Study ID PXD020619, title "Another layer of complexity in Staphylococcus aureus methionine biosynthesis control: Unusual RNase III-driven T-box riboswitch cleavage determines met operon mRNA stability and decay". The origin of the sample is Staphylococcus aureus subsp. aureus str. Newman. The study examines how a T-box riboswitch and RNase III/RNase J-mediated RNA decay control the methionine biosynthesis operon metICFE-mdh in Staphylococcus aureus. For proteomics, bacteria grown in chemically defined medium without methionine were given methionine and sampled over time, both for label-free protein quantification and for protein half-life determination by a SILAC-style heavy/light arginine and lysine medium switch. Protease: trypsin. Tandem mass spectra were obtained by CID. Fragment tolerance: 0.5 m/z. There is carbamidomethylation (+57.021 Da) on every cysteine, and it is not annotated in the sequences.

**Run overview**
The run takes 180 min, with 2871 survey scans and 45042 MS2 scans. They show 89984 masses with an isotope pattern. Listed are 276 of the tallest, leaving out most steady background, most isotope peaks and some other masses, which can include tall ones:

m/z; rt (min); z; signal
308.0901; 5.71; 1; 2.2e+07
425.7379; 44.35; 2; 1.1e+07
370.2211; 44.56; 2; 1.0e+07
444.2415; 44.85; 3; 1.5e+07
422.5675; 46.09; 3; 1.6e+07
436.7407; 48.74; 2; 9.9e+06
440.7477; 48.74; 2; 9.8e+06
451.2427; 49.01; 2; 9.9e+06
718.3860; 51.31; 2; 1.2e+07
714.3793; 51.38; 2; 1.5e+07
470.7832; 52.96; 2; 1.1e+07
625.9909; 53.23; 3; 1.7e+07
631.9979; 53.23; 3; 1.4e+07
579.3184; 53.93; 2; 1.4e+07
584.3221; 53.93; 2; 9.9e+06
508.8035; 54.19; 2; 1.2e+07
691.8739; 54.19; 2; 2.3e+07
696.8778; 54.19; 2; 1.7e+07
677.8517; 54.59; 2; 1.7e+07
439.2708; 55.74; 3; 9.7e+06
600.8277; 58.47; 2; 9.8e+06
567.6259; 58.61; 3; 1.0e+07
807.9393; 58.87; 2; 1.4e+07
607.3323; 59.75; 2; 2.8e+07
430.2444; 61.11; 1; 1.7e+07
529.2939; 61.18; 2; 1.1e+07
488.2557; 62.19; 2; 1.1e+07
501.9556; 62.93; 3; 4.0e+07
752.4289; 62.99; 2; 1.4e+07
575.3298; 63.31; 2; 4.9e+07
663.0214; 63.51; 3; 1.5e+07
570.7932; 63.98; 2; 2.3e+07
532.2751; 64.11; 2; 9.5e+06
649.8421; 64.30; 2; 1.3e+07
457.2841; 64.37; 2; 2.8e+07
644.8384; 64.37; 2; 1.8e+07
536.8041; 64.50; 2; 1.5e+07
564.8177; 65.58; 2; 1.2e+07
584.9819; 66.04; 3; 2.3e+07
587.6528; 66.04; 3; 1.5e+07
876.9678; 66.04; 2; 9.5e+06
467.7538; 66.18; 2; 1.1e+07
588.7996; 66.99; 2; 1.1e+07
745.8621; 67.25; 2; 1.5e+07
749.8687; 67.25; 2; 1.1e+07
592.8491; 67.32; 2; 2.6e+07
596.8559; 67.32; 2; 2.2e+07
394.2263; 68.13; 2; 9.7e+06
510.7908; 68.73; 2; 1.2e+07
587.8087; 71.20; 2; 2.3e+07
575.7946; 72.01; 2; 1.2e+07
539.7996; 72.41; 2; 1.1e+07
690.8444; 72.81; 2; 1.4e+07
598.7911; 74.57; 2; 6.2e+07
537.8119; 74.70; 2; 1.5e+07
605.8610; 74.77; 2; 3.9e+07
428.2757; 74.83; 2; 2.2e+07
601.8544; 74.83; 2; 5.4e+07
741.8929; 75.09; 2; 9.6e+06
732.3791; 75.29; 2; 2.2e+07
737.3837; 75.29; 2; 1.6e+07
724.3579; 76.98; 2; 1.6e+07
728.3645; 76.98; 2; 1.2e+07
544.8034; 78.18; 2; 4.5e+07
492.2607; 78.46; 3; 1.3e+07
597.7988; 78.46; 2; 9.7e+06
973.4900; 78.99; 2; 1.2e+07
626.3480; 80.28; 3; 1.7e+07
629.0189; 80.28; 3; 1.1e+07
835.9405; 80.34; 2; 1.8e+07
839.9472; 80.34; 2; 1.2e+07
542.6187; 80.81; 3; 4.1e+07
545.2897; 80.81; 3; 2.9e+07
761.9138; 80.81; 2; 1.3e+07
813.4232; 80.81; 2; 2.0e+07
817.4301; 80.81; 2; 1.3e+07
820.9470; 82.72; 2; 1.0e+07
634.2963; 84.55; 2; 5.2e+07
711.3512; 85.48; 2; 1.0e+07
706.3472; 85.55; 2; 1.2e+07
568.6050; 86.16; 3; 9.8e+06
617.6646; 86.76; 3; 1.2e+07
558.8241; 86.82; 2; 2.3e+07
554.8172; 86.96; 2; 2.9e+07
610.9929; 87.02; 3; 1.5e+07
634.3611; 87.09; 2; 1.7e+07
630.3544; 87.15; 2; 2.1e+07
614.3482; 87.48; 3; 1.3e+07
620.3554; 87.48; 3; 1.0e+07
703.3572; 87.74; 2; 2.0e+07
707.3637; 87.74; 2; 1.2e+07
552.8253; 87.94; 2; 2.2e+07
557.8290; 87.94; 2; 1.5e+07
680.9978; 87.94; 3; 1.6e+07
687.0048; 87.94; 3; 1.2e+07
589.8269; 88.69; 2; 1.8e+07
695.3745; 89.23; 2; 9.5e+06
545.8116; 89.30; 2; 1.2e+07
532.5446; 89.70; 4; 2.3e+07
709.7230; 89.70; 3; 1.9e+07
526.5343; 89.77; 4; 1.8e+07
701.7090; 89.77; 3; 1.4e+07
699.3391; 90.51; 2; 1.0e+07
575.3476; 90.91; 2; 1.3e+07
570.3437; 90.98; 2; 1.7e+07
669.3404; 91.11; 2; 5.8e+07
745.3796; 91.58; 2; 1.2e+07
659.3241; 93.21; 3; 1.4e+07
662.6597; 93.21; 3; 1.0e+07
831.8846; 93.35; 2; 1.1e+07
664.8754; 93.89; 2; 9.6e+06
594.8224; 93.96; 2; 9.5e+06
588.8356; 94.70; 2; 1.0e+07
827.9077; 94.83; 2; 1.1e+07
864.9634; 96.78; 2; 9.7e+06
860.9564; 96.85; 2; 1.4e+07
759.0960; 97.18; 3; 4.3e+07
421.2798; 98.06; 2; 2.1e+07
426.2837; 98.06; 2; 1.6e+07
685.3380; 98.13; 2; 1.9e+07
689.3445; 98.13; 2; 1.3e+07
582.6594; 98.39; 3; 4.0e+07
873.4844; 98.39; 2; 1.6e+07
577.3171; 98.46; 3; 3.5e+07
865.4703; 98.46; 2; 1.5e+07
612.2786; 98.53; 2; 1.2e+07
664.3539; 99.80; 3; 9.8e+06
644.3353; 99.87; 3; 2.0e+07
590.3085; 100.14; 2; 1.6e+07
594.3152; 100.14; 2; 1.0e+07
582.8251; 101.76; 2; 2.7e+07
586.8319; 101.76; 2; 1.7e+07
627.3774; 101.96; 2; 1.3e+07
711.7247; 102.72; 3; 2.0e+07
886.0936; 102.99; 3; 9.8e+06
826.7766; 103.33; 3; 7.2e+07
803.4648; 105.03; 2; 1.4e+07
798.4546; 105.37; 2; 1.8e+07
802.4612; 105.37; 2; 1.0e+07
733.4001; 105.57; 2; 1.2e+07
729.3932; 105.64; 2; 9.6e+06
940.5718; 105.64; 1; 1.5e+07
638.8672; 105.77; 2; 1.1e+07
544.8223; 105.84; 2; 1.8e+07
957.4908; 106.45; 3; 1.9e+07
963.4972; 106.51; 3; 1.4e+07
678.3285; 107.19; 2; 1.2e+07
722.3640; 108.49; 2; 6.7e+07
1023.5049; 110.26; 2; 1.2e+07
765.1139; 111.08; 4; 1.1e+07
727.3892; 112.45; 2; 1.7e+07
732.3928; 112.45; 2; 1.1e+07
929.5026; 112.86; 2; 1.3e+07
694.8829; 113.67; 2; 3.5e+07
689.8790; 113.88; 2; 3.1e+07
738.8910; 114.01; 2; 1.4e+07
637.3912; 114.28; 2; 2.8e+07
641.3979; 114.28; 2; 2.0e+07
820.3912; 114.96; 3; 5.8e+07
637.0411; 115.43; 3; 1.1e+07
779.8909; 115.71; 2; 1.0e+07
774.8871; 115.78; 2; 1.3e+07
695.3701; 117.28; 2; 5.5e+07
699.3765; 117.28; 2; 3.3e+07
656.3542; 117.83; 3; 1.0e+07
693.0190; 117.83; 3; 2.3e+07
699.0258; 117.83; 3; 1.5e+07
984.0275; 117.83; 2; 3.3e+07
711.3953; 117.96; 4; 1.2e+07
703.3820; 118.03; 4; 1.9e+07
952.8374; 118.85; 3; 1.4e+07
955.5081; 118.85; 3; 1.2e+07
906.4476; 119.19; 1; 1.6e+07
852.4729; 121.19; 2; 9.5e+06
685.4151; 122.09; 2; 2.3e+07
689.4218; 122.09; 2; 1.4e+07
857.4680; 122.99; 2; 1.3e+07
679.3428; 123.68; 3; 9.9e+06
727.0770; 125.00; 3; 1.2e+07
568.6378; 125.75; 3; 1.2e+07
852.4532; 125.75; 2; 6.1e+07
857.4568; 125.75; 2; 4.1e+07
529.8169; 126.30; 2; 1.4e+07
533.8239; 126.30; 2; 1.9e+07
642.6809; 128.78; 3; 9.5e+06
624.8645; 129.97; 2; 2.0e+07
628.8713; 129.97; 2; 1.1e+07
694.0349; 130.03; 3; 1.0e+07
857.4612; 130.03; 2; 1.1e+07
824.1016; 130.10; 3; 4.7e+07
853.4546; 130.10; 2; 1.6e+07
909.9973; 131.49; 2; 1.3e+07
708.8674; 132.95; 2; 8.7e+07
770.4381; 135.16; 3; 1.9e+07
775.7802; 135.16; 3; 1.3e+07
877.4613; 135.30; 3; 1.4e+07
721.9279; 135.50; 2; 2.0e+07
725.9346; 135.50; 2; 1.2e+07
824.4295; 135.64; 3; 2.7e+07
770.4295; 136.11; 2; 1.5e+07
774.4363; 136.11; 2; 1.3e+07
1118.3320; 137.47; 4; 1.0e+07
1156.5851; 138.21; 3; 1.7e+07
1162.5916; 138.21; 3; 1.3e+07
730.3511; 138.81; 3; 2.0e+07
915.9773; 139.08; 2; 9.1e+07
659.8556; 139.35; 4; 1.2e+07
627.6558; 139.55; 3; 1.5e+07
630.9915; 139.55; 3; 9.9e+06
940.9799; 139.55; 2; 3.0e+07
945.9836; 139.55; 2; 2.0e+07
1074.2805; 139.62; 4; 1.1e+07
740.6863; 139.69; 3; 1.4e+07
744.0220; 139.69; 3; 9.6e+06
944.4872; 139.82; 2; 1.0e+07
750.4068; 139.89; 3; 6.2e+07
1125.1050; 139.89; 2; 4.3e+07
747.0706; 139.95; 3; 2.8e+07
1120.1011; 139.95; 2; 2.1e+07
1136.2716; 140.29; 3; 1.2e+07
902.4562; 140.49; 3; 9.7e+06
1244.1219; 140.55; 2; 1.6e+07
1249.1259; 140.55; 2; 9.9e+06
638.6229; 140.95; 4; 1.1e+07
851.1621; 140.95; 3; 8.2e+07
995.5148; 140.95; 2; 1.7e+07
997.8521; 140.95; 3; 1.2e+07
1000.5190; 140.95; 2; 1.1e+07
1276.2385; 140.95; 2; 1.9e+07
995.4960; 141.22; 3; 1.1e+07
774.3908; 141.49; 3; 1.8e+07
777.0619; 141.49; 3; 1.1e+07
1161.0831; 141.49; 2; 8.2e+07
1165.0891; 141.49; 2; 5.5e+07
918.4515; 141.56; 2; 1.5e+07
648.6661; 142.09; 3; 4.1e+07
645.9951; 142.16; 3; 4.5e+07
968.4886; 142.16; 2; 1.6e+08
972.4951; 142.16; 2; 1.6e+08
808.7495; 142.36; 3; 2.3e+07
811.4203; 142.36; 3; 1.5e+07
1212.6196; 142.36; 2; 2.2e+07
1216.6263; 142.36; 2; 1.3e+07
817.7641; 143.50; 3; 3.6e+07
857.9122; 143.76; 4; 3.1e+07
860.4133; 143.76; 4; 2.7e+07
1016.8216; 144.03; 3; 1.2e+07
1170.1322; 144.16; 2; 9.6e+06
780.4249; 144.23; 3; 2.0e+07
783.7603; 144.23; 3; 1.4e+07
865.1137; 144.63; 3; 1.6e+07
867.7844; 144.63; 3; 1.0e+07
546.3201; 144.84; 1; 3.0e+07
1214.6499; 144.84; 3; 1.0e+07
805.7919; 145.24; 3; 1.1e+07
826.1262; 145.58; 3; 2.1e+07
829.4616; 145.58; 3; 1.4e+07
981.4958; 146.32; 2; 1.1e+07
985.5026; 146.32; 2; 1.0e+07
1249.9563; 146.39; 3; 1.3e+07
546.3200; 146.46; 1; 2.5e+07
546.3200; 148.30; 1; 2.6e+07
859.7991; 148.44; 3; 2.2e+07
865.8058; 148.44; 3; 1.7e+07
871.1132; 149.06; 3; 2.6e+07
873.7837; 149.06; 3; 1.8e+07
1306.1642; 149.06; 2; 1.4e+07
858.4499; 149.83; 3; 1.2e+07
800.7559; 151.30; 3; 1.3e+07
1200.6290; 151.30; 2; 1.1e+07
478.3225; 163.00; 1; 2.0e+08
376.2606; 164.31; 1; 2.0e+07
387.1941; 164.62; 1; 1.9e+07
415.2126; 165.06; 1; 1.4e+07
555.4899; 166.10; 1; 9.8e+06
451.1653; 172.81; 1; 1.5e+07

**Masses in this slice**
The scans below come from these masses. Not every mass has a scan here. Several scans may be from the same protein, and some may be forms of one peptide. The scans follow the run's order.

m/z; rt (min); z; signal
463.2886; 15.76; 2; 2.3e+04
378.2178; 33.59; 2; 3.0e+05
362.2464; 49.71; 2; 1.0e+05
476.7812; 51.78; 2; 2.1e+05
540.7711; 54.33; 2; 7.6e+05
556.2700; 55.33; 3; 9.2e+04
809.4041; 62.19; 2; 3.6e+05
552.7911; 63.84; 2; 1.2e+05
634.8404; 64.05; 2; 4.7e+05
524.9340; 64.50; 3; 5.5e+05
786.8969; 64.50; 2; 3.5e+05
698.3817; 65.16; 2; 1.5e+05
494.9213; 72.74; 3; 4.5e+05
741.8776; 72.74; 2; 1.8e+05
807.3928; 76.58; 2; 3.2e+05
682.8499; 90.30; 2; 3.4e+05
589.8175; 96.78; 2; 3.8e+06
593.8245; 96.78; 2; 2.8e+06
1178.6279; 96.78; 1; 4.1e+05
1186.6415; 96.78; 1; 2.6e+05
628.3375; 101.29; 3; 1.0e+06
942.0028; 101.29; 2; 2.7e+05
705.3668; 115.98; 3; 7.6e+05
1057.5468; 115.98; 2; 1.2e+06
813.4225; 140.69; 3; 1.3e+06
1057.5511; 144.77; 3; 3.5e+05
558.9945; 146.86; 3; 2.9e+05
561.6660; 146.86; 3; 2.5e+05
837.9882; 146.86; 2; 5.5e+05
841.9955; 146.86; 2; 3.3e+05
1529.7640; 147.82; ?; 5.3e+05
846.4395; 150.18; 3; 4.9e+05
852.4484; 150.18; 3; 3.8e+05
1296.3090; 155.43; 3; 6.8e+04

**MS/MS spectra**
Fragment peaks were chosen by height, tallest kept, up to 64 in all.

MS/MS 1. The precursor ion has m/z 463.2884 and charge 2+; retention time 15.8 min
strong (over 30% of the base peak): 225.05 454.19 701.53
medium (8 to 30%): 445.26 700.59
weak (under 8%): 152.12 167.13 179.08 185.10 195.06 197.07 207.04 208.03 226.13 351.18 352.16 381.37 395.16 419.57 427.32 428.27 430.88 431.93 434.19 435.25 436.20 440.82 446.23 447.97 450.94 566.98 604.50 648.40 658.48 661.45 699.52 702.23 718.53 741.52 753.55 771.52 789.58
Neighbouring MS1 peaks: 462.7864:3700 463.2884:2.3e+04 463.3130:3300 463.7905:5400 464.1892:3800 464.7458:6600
Ion assignments:
185.10,y1
207.04,b2-18
225.05,b2
454.19,precursor-18^2
604.50,y5
701.53,y6
741.52,b7
Sequence: SHPGLLK(+8)R(+10)
Match confidence: confident

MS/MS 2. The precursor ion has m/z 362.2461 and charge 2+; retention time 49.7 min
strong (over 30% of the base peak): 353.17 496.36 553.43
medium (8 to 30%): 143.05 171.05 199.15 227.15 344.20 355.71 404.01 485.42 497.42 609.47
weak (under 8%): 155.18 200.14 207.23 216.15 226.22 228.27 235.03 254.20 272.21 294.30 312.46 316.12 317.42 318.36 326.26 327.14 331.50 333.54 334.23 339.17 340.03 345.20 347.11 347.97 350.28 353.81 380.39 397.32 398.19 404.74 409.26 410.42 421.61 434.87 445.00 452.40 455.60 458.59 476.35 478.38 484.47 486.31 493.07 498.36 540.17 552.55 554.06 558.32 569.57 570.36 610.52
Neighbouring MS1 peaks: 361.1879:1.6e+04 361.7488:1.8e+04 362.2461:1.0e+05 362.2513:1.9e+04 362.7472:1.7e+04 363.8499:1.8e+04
Ion assignments:
143.05,a2
155.18,y1
171.05,b2
226.22,y2
227.15,y4^2
254.20,b3-18
272.21,b3
339.17,y3
353.17,precursor-18^2
452.40,y4
553.43,y5
Sequence: GITILAK(+8)
Match confidence: confident

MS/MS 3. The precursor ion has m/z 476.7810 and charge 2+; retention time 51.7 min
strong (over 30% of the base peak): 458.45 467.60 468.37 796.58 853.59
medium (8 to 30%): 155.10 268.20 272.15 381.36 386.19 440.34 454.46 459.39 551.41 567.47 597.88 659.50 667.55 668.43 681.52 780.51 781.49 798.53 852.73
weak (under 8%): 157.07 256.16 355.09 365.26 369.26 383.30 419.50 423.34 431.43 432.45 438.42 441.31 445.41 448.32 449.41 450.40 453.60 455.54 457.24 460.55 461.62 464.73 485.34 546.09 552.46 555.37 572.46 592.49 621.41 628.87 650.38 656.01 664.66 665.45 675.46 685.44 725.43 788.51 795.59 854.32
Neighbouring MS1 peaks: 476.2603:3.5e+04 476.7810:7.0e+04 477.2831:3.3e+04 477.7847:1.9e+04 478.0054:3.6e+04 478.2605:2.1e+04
Ion assignments:
155.10,y1
157.07,b2
268.20,y2
272.15,b3
369.26,b4-17
381.36,y3
386.19,b4
467.60,precursor-18^2
485.34,b5
555.37,b6-17
567.47,y5
572.46,b6
681.52,y6
685.44,b7
780.51,b8-18
781.49,b8-17
796.58,y7
798.53,b8
853.59,y8
Sequence: VGDNVSLIK(+8)
Match confidence: confident

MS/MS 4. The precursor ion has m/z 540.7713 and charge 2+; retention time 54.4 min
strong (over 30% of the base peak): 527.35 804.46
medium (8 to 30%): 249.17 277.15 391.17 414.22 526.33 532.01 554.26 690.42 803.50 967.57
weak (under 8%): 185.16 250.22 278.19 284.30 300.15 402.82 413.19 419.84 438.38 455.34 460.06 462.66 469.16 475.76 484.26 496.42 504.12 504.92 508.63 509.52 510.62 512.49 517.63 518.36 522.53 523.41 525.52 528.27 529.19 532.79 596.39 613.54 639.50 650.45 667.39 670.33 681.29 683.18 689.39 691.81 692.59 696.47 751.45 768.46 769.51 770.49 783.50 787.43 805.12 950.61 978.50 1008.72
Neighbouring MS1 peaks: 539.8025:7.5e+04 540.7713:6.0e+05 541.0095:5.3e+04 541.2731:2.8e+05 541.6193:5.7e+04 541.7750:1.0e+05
Ion assignments:
249.17,a2
277.15,b2
391.17,b3
402.82,y6^2
414.22,y3
484.26,y7^2
526.33,a4
527.35,y4
528.27,y4 iso1
532.01,precursor-18^2
554.26,b4
650.45,b5-17
667.39,b5
690.42,y5
787.43,y6-17
804.46,y6
967.57,y7
Sequence: IYNYINDR(+10)
Match confidence: confident

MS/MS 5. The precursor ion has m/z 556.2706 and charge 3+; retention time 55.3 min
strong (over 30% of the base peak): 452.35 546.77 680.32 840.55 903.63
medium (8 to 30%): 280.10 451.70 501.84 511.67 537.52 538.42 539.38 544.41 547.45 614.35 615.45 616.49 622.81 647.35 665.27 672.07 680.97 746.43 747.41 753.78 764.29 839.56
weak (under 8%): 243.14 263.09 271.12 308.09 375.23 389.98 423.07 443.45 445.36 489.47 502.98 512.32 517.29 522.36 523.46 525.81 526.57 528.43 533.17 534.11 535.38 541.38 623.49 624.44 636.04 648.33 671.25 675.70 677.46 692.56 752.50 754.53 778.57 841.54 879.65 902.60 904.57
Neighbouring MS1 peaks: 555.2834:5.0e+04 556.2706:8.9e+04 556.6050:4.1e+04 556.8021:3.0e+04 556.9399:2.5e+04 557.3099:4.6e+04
Ion assignments:
280.10,a2
308.09,b2
423.07,b3
452.35,y7^2
501.84,y8^2
533.17,b4-18
622.81,y10^2
647.35,b5-18
665.27,b5
677.46,y5
680.32,y11^2
753.78,y12^2
764.29,b6
903.63,y7
904.57,y7 iso1
Sequence: CFDQNVPEEINR(+10)K(+8)
Match confidence: confident

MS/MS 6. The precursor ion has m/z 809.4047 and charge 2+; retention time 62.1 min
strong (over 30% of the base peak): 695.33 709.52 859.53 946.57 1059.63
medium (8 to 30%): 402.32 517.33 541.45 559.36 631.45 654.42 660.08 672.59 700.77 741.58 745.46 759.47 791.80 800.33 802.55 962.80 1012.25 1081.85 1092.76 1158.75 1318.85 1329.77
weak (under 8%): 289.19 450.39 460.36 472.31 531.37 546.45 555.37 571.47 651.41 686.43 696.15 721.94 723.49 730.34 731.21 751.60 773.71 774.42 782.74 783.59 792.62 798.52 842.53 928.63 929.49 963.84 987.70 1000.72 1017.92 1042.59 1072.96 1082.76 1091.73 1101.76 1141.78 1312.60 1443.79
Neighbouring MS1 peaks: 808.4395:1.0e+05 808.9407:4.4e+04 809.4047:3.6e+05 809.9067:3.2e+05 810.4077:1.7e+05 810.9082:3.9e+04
Ion assignments:
289.19,y2
402.32,y3
460.36,b4
517.33,y4
531.37,a5
541.45,b5-18
559.36,b5
631.45,y5
654.42,b6-18
660.08,y12^2
672.59,b6
709.52,y13^2
741.58,b7-18
745.46,y6
759.47,b7
798.52,b8-18
800.33,precursor-18^2
802.55,y7
842.53,y8-17
859.53,y8
928.63,y9-18
946.57,y9
987.70,b10
1042.59,y10-17
1059.63,y10
1101.76,b11
1158.75,y11
1318.85,y12
1329.77,b13
1443.79,b14
Sequence: TVVCVISGGNNDINR
Match confidence: confident

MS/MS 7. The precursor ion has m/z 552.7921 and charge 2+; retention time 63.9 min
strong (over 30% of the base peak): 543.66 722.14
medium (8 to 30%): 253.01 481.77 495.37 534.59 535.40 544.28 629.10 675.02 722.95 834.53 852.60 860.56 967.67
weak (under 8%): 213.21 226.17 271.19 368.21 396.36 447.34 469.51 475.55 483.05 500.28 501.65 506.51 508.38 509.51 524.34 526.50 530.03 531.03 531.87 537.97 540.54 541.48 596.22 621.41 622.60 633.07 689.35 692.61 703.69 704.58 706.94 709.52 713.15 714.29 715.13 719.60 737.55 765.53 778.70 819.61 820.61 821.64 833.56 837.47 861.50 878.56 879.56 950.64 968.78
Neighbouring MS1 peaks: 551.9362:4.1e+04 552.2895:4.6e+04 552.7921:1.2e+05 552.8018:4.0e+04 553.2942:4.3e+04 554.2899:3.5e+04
Ion assignments:
253.01,b2
368.21,b3
396.36,y3
495.37,y8^2
543.66,precursor-18^2
596.22,b5
622.60,y5
709.52,b6
719.60,y6-18
737.55,y6
834.53,y7-18
837.47,b7
852.60,y7
950.64,b8
Sequence: DHDDLIQLK(+8)
Match confidence: confident

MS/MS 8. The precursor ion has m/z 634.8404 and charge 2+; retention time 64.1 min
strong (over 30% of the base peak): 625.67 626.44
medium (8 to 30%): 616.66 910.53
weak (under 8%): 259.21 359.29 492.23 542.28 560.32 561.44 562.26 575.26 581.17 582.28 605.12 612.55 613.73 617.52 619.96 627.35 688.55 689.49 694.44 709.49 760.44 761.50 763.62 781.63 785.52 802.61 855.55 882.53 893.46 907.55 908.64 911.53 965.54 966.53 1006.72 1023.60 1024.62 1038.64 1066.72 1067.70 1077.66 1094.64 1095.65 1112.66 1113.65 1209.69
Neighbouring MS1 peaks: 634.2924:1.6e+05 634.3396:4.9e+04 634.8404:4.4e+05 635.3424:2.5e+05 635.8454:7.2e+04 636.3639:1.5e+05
Ion assignments: none made
Sequence: no reliable match

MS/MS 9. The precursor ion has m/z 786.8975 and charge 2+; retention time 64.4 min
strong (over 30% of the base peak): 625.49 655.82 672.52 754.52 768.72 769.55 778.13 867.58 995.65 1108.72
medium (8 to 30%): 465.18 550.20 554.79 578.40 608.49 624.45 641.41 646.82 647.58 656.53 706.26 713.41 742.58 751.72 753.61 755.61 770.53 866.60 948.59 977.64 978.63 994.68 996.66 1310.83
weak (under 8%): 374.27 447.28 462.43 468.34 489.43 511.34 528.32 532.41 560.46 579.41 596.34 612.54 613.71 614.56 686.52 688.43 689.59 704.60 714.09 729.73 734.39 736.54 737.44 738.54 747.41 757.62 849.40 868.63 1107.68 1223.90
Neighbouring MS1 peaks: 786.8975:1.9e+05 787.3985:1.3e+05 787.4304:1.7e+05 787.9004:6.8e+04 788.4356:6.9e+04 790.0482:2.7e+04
Ion assignments:
447.28,b4-18
462.43,y4
465.18,b4
560.46,b5-18
578.40,b5
579.41,b5 iso1
608.49,y5-17
612.54,y10^2
625.49,y5
655.82,y11^2
688.43,b6-18
706.26,b6
713.41,y12^2
736.54,y6-18
754.52,y6
755.61,y6 iso1
778.13,precursor-18^2
867.58,y7
868.63,y7 iso1
948.59,b8
977.64,y8-18
995.65,y8
996.66,y8 iso1
1108.72,y9
1310.83,y11
Sequence: FDSDIQLEYNGK(+8)K(+8)
Match confidence: confident

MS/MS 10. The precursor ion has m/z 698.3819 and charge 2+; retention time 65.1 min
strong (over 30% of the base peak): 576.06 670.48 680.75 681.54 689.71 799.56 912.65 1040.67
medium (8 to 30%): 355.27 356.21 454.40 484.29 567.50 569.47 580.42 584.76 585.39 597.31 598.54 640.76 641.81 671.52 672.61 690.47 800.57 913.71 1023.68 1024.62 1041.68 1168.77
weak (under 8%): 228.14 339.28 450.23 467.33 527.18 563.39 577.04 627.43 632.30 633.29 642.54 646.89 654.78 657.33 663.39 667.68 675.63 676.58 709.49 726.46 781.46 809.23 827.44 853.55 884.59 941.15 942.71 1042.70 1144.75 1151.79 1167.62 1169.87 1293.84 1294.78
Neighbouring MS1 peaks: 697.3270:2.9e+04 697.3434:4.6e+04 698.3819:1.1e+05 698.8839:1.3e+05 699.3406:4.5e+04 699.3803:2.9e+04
Ion assignments:
228.14,b2
339.28,b3-17
355.27,y3
454.40,y4
467.33,b4-17
484.29,b4
569.47,y5
576.06,y10-18^2
580.42,b5-17
597.31,b5
641.81,y11^2
670.48,y6
671.52,y6 iso1
689.71,precursor-18^2
709.49,b6-17
726.46,b6
781.46,y7-18
799.56,y7
800.57,y7 iso1
827.44,b7
912.65,y8
913.71,y8 iso1
1023.68,y9-17 or b9-18
1024.62,b9-17
1040.67,y9
1151.79,y10-17
1168.77,y10
1169.87,y10 iso1
Sequence: LNQQLETDVSLK(+8)
Match confidence: confident

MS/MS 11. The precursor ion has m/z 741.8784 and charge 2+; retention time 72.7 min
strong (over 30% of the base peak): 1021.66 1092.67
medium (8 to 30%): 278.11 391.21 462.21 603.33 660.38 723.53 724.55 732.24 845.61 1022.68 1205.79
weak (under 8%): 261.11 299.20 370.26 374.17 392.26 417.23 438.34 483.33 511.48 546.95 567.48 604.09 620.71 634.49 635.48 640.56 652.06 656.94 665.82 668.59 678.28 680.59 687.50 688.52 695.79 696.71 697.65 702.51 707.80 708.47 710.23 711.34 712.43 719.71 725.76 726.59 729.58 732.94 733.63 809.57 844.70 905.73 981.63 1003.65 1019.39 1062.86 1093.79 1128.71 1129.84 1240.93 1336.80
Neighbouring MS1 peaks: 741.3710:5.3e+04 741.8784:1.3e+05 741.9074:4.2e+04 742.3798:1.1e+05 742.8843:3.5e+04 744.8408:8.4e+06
Ion assignments:
261.11,b2-17
278.11,b2
374.17,b3-17
391.21,b3
392.26,b3 iso1
438.34,y3
462.21,b4
511.48,y8^2
546.95,y9^2
567.48,y4
603.33,y10^2
680.59,y5
809.57,y6
1003.65,y8-18
1021.66,y8
1022.68,y8 iso1
1092.67,y9
1093.79,y9 iso1
1205.79,y10
1336.80,b11
Sequence: YNLAPDELEKYK
Match confidence: confident

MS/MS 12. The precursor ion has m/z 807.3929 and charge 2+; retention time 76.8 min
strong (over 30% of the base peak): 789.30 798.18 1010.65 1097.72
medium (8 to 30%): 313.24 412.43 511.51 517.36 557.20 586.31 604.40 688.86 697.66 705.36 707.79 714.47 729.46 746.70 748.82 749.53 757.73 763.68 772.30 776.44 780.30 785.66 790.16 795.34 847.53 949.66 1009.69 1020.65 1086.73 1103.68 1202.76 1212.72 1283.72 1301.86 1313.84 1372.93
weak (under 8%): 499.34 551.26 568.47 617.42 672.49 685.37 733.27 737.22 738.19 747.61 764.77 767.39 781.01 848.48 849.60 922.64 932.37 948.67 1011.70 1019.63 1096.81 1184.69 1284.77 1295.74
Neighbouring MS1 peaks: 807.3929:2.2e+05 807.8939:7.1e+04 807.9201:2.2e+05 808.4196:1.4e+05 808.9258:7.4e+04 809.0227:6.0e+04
Ion assignments:
313.24,y3
412.43,y4
499.34,b5-18
511.51,y5
517.36,b5
586.31,b6-18
604.40,b6
697.66,y6
714.47,y13^2
798.18,precursor-18^2
1010.65,y9
1011.70,y9 iso1
1097.72,y10
1103.68,b10
1184.69,b11-18
1202.76,b11
1212.72,y11
1283.72,b12-18
1295.74,y12-18
1301.86,b12
1313.84,y12
Sequence: VSNTDSPDTWVVAGR(+10)
Match confidence: confident

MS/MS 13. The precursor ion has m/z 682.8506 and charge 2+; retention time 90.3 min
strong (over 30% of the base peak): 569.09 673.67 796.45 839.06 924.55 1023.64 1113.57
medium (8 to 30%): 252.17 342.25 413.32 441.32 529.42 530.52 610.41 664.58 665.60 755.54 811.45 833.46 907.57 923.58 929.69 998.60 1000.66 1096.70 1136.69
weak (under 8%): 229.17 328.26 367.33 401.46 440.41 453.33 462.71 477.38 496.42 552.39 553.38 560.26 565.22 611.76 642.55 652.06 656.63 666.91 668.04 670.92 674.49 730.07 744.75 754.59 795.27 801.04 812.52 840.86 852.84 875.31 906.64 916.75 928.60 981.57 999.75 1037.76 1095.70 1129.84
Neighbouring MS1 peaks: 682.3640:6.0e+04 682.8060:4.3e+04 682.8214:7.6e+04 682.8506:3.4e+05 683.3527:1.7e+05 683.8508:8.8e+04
Ion assignments:
229.17,b2
252.17,y2
342.25,b3
367.33,y3
413.32,a4
441.32,b4
496.42,y4
552.39,b5-17
569.09,y9^2
610.41,y5
673.67,precursor-18^2
755.54,b6
796.45,y6
907.57,y7-17
924.55,y7
981.57,b8-17
998.60,b8
999.75,b8 iso1
1023.64,y8
1095.70,b9-18
1113.57,b9
1136.69,y9
Sequence: IDIVQWNEDPK(+8)
Match confidence: confident

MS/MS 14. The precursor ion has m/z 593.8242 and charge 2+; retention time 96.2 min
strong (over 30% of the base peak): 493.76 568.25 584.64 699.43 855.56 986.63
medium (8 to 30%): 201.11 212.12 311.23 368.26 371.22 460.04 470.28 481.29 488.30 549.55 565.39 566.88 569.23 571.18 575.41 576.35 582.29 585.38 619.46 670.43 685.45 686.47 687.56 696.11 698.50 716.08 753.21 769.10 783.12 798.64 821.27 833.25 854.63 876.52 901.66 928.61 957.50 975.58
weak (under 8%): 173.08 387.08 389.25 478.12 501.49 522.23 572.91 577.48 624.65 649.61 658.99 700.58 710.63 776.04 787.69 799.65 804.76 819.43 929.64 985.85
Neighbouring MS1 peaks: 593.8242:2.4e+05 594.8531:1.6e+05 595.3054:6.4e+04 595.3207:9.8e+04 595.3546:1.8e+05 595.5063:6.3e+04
Ion assignments:
173.08,a2
201.11,b2
212.12,y2
311.23,y3
368.26,y4
371.22,b4-18
389.25,b4
470.28,b5-18
481.29,y5
488.30,b5
493.76,y10^2
568.25,y6
569.23,y6 iso1
584.64,precursor-18^2
619.46,b6
699.43,y7
700.58,y7 iso1
798.64,y8
799.65,y8 iso1
819.43,b8
855.56,y9
876.52,b9
957.50,b10-18
975.58,b10
986.63,y10
Sequence: SIMGVMSLGVGK(+8)
Match confidence: confident

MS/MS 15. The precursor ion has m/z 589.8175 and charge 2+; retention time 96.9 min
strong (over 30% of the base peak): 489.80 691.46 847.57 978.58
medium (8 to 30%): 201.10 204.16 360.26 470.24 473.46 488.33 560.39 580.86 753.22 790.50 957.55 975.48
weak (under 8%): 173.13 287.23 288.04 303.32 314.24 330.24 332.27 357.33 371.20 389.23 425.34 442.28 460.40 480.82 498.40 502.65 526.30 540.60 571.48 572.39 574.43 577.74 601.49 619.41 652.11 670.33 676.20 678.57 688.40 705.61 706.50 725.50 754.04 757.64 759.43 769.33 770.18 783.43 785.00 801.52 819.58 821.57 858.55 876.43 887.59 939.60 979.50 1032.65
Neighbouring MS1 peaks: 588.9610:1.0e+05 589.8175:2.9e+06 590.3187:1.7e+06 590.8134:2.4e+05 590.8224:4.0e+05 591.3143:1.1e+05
Compared with scan 14, the neutral mass is about 8.01 Da lighter. Recurring here: scan 14's b2, b4, b5, b6, b8, b9 and b10. Shifted by that mass: that scan's y2 to 204.16, y3 to 303.32, y4 to 360.26, y5 to 473.46, y6 to 560.39.
Ion assignments:
173.13,a2
201.10,b2
204.16,y2
303.32,y3
332.27,b3
360.26,y4
371.20,b4-18
389.23,b4
460.40,a5
470.24,b5-18
473.46,y5
488.33,b5
489.80,y10^2
560.39,y6
580.86,precursor-18^2
619.41,b6
688.40,b7-18
691.46,y7
706.50,b7
790.50,y8
801.52,b8-18
819.58,b8
847.57,y9
858.55,b9-18
876.43,b9
957.55,b10-18
975.48,b10
978.58,y10
979.50,y10 iso1
1032.65,b11
Sequence: SIMGVMSLGVGK
Match confidence: confident

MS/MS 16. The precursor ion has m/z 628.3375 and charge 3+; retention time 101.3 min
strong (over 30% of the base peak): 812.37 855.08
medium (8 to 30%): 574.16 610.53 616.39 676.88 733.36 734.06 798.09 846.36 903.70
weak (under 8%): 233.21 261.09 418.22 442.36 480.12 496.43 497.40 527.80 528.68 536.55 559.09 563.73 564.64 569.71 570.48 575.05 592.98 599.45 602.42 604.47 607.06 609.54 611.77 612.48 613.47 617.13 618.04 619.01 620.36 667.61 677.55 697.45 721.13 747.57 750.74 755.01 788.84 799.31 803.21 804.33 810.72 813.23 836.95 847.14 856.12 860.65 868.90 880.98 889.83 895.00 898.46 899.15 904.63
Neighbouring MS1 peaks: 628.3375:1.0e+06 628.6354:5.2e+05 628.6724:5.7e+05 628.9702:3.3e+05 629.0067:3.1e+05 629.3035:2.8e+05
Ion assignments:
563.73,y9^2
616.39,a6
620.36,y10^2
676.88,y11^2
733.36,y12^2
798.09,y13^2
846.36,y14-18^2 or y14-17^2
855.08,y14^2
898.46,y15^2
Sequence: SSNELLLATEYLEK(+8)EK(+8)
Match confidence: confident

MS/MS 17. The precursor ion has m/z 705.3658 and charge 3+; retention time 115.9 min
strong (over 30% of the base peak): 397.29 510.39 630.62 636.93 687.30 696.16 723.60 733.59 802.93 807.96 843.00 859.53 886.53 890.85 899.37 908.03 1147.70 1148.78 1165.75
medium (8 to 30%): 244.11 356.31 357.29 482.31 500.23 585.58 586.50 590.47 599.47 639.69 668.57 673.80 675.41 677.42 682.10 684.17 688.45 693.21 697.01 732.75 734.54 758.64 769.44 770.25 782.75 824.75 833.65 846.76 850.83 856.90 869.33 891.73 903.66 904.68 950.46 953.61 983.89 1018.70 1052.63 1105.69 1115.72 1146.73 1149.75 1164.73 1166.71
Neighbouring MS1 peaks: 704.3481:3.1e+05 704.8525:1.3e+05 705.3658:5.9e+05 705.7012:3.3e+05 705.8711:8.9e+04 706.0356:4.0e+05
Ion assignments:
397.29,y3
482.31,b5-18
510.39,y4
599.47,b6
687.30,b13-18^2
696.16,b13^2
723.60,y6
758.64,y13^2
802.93,b15^2
807.96,y14^2
859.53,b16^2
886.53,y7
908.03,y16^2
1115.72,b11
Sequence: ADITVVNDTGELYNVINQK(+8)
Match confidence: fairly confident

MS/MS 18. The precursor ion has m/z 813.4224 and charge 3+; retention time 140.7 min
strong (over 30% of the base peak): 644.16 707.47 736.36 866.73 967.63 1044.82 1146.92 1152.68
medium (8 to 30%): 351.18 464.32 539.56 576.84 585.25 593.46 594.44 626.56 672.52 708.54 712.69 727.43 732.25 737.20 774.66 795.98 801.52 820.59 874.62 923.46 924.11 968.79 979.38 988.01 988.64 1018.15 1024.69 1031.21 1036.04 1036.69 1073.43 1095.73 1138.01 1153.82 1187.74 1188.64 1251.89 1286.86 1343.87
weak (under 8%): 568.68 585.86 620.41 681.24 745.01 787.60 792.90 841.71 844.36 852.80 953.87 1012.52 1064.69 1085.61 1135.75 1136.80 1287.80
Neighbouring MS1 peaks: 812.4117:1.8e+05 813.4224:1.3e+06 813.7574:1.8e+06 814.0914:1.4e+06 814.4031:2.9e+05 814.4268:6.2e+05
Ion assignments:
351.18,y3
464.32,y4
593.46,y5
594.44,b11^2
626.56,y11^2
644.16,b12^2
672.52,b13^2
707.47,y6
708.54,y6 iso1
736.36,b14^2
774.66,b8
820.59,y7
866.73,b16^2
923.46,b17^2
967.63,y8
968.79,y8 iso1
988.01,b18^2
1024.69,b10
1044.82,b19^2
1073.43,b20^2
1095.73,y9
1135.75,y10-17
1146.92,b21^2
1152.68,y10
1153.82,y10 iso1
1187.74,b11
1188.64,b11 iso1
1251.89,y11
1286.86,b12
1287.80,b12 iso1
1343.87,b13
Sequence: AGLLAHPNYSYVGQFLNELGFK
Match confidence: confident

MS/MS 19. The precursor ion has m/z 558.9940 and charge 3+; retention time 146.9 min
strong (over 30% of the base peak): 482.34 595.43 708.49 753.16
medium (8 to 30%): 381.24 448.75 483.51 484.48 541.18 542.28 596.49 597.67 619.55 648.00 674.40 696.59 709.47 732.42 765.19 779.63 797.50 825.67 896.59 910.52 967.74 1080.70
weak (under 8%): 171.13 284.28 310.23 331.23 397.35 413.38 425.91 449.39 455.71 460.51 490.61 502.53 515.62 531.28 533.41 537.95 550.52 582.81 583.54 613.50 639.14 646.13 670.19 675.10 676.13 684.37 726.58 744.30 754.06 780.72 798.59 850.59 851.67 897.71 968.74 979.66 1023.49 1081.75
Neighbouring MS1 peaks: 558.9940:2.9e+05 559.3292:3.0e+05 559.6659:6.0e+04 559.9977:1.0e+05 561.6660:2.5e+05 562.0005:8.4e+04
Ion assignments:
171.13,b2
284.28,b3
310.23,y2
381.24,y3
397.35,b4
413.38,b8^2
425.91,y8^2
448.75,b9^2
482.34,y4
483.51,y4 iso1
484.48,b10^2
541.18,b11^2
583.54,b6
595.43,y5
596.49,y5 iso1
597.67,b12^2
648.00,b13^2
674.40,b14-18^2
696.59,y13^2 or b7
708.49,y6
709.47,y6 iso1
753.16,y14^2
765.19,b15^2
779.63,y7
780.72,y7 iso1
825.67,b8
850.59,y8
851.67,y8 iso1
896.59,b9
897.71,b9 iso1
967.74,b10
968.74,b10 iso1
979.66,y9
1080.70,b11
1081.75,b11 iso1
Sequence: AVLIDAIEAALITAYK
Match confidence: confident

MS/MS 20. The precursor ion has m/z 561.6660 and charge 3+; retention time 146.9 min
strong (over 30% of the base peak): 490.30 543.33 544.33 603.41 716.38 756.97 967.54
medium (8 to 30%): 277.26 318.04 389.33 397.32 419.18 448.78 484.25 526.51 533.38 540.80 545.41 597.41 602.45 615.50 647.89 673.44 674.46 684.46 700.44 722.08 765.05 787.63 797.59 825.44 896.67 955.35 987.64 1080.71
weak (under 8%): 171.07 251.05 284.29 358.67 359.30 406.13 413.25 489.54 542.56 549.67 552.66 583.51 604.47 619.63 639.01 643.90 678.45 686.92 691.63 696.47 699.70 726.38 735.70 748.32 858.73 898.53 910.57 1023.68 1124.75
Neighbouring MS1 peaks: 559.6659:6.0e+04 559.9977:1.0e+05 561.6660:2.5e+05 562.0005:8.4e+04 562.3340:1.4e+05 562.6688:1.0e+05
Compared with scan 19, this peptide measures about 8.02 Da heavier. Shared peaks include that scan's b9, b9^2, b10, b11, b11^2, b12^2, b13^2 and b15^2. Moved by the same mass: scan 19's y2 to 318.04, y3 to 389.33, y4 to 490.30, y5 to 603.41, y6 to 716.38.
Ion assignments:
171.07,b2
284.29,b3
318.04,y2
389.33,y3
397.32,b4
413.25,b8^2
448.78,b9^2
484.25,b10^2 or a5
490.30,y4
540.80,b11^2
583.51,b6
597.41,b12^2
603.41,y5
604.47,y5 iso1
639.01,b13-18^2
643.90,y12^2
647.89,b13^2
674.46,b14-18^2
678.45,b7-18
696.47,b7
700.44,y13^2
716.38,y6
756.97,y14^2
765.05,b15^2
787.63,y7
797.59,y15-18^2 or a8
825.44,b8
858.73,y8
896.67,b9
967.54,b10
987.64,y9
1080.71,b11
Sequence: AVLIDAIEAALITAYK(+8)
Match confidence: confident

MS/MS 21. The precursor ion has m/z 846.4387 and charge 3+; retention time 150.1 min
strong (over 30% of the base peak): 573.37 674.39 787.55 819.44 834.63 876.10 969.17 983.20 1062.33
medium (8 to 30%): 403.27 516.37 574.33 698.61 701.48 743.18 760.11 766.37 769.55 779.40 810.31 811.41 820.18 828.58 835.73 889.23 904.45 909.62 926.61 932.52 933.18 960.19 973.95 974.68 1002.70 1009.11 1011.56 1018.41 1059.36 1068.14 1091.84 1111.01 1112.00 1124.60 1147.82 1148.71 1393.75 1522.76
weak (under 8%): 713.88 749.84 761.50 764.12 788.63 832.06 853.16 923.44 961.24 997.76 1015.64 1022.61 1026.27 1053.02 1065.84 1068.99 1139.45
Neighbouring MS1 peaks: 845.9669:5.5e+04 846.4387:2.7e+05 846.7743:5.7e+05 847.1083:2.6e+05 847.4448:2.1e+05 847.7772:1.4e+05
Ion assignments:
403.27,y3
516.37,y4
573.37,y5
574.33,y5 iso1
674.39,y6
701.48,y12^2
749.84,y13-18^2
761.50,b6
769.55,y7-18
787.55,y7
788.63,y7 iso1
819.44,b13^2
876.10,b14^2
889.23,y15^2
923.44,b15-18^2
932.52,b15^2
983.20,b16^2
997.76,y9-18
1002.70,b17-18^2
1009.11,y17-18^2
1011.56,b17^2
1015.64,y9
1018.41,y17^2
1059.36,b18-18^2
1068.14,b18^2
1091.84,y18^2
1124.60,b19^2
1393.75,b11
1522.76,b12
Sequence: EILFEEFIDKEEDILTGIIDR
Match confidence: confident

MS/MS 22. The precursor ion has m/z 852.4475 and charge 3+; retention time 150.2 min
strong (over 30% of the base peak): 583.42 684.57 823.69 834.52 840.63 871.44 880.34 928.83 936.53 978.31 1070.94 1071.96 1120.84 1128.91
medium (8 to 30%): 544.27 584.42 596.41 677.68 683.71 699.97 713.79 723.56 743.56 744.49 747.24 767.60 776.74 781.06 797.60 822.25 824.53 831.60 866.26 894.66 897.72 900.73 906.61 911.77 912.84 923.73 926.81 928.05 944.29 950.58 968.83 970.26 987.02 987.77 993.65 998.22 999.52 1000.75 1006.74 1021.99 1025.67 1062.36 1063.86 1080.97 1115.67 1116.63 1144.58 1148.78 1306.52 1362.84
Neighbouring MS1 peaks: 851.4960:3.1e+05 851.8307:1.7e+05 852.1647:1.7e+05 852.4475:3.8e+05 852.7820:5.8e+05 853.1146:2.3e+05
Ion assignments:
583.42,y5
584.42,y5 iso1
684.57,y6
797.60,y7
823.69,b13^2
880.34,b14^2
936.53,b15^2
987.02,b16^2
1006.74,b17-18^2
1025.67,y9
1128.91,b19^2
Sequence: EILFEEFIDK(+8)EEDILTGIIDR(+10)
Match confidence: confident

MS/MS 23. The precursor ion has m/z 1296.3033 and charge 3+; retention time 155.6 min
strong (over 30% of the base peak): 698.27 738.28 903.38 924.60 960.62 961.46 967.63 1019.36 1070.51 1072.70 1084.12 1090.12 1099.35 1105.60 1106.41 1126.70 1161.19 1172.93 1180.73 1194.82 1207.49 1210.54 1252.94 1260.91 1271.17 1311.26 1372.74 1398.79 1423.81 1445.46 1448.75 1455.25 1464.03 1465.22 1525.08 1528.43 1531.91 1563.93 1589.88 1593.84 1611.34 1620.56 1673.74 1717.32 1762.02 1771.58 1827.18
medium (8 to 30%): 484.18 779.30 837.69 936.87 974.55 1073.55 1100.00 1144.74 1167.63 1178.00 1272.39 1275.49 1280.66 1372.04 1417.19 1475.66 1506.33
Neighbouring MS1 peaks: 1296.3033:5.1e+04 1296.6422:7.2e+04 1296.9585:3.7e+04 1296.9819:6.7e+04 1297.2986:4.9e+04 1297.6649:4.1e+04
Ion assignments: none made
Sequence: unassigned

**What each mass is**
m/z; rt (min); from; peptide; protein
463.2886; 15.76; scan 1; SHPGLLK(+8)R(+10); nusA
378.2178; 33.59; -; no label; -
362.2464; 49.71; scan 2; GITILAK(+8); bipA
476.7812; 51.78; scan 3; VGDNVSLIK(+8); bipA
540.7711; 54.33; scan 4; IYNYINDR(+10); ftnA
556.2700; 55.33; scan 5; CFDQNVPEEINR(+10)K(+8); capG
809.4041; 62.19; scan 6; TVVCVISGGNNDINR; ilvA
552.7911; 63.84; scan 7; DHDDLIQLK(+8); ilvA
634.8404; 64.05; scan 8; no label; -
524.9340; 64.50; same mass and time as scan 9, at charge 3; FDSDIQLEYNGK(+8)K(+8); ptsH
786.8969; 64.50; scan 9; FDSDIQLEYNGK(+8)K(+8); ptsH
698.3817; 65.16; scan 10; LNQQLETDVSLK(+8); bipA
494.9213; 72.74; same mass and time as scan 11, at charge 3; YNLAPDELEKYK; SAV0387
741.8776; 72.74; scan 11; YNLAPDELEKYK; SAV0387
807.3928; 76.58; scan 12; VSNTDSPDTWVVAGR(+10); bipA
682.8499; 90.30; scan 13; IDIVQWNEDPK(+8); nusA
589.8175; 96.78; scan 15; SIMGVMSLGVGK; ptsH
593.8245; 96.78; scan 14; SIMGVMSLGVGK(+8); ptsH
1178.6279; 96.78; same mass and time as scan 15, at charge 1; SIMGVMSLGVGK; ptsH
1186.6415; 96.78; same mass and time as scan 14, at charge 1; SIMGVMSLGVGK(+8); ptsH
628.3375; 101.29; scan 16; SSNELLLATEYLEK(+8)EK(+8); nusA
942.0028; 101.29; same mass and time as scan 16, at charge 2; SSNELLLATEYLEK(+8)EK(+8); nusA
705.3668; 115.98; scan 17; ADITVVNDTGELYNVINQK(+8); SAV0387
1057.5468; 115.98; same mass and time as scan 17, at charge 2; ADITVVNDTGELYNVINQK(+8); SAV0387
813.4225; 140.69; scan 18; AGLLAHPNYSYVGQFLNELGFK; Ferrichrome ABC transporter lipoprotein (A0A0H3K9U6)
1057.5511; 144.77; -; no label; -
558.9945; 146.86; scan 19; AVLIDAIEAALITAYK; nusA
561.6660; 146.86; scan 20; AVLIDAIEAALITAYK(+8); nusA
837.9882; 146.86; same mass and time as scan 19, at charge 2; AVLIDAIEAALITAYK; nusA
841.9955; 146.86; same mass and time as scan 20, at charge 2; AVLIDAIEAALITAYK(+8); nusA
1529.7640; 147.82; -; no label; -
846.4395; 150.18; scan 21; EILFEEFIDKEEDILTGIIDR; nusA
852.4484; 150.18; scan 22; EILFEEFIDK(+8)EEDILTGIIDR(+10); nusA
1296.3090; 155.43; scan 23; no label; -

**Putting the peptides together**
- Scans 1, 13, 16, 19, 20, 21 and 22: 5 peptides of Transcription termination/antitermination protein NusA (nusA, A0A0H3K8E2). These scans cover residues 2-17, 22-37, 125-145, 200-207 and 271-281 of its 391 residues.
- Scans 2, 3, 10 and 12: 4 peptides of Large ribosomal subunit assembly factor BipA (bipA, A0A0H3KC48). These scans cover residues 56-62, 236-244 and 338-364 of its 615 residues.
- Scans 6 and 7: 2 peptides of L-threonine dehydratase biosynthetic IlvA (ilvA, Q99SJ1). These scans cover residues 309-323 and 390-398 of its 422 residues.
- Scans 9, 14 and 15: 2 peptides of Phosphocarrier protein HPr (ptsH, P0A0E3). These scans cover residues 29-41 and 46-57 of its 88 residues.
- Scans 11 and 17: 2 peptides of UPF0355 protein SAV0387 (SAV0387, Q99WJ2). These scans cover residues 2-20 and 78-89 of its 135 residues.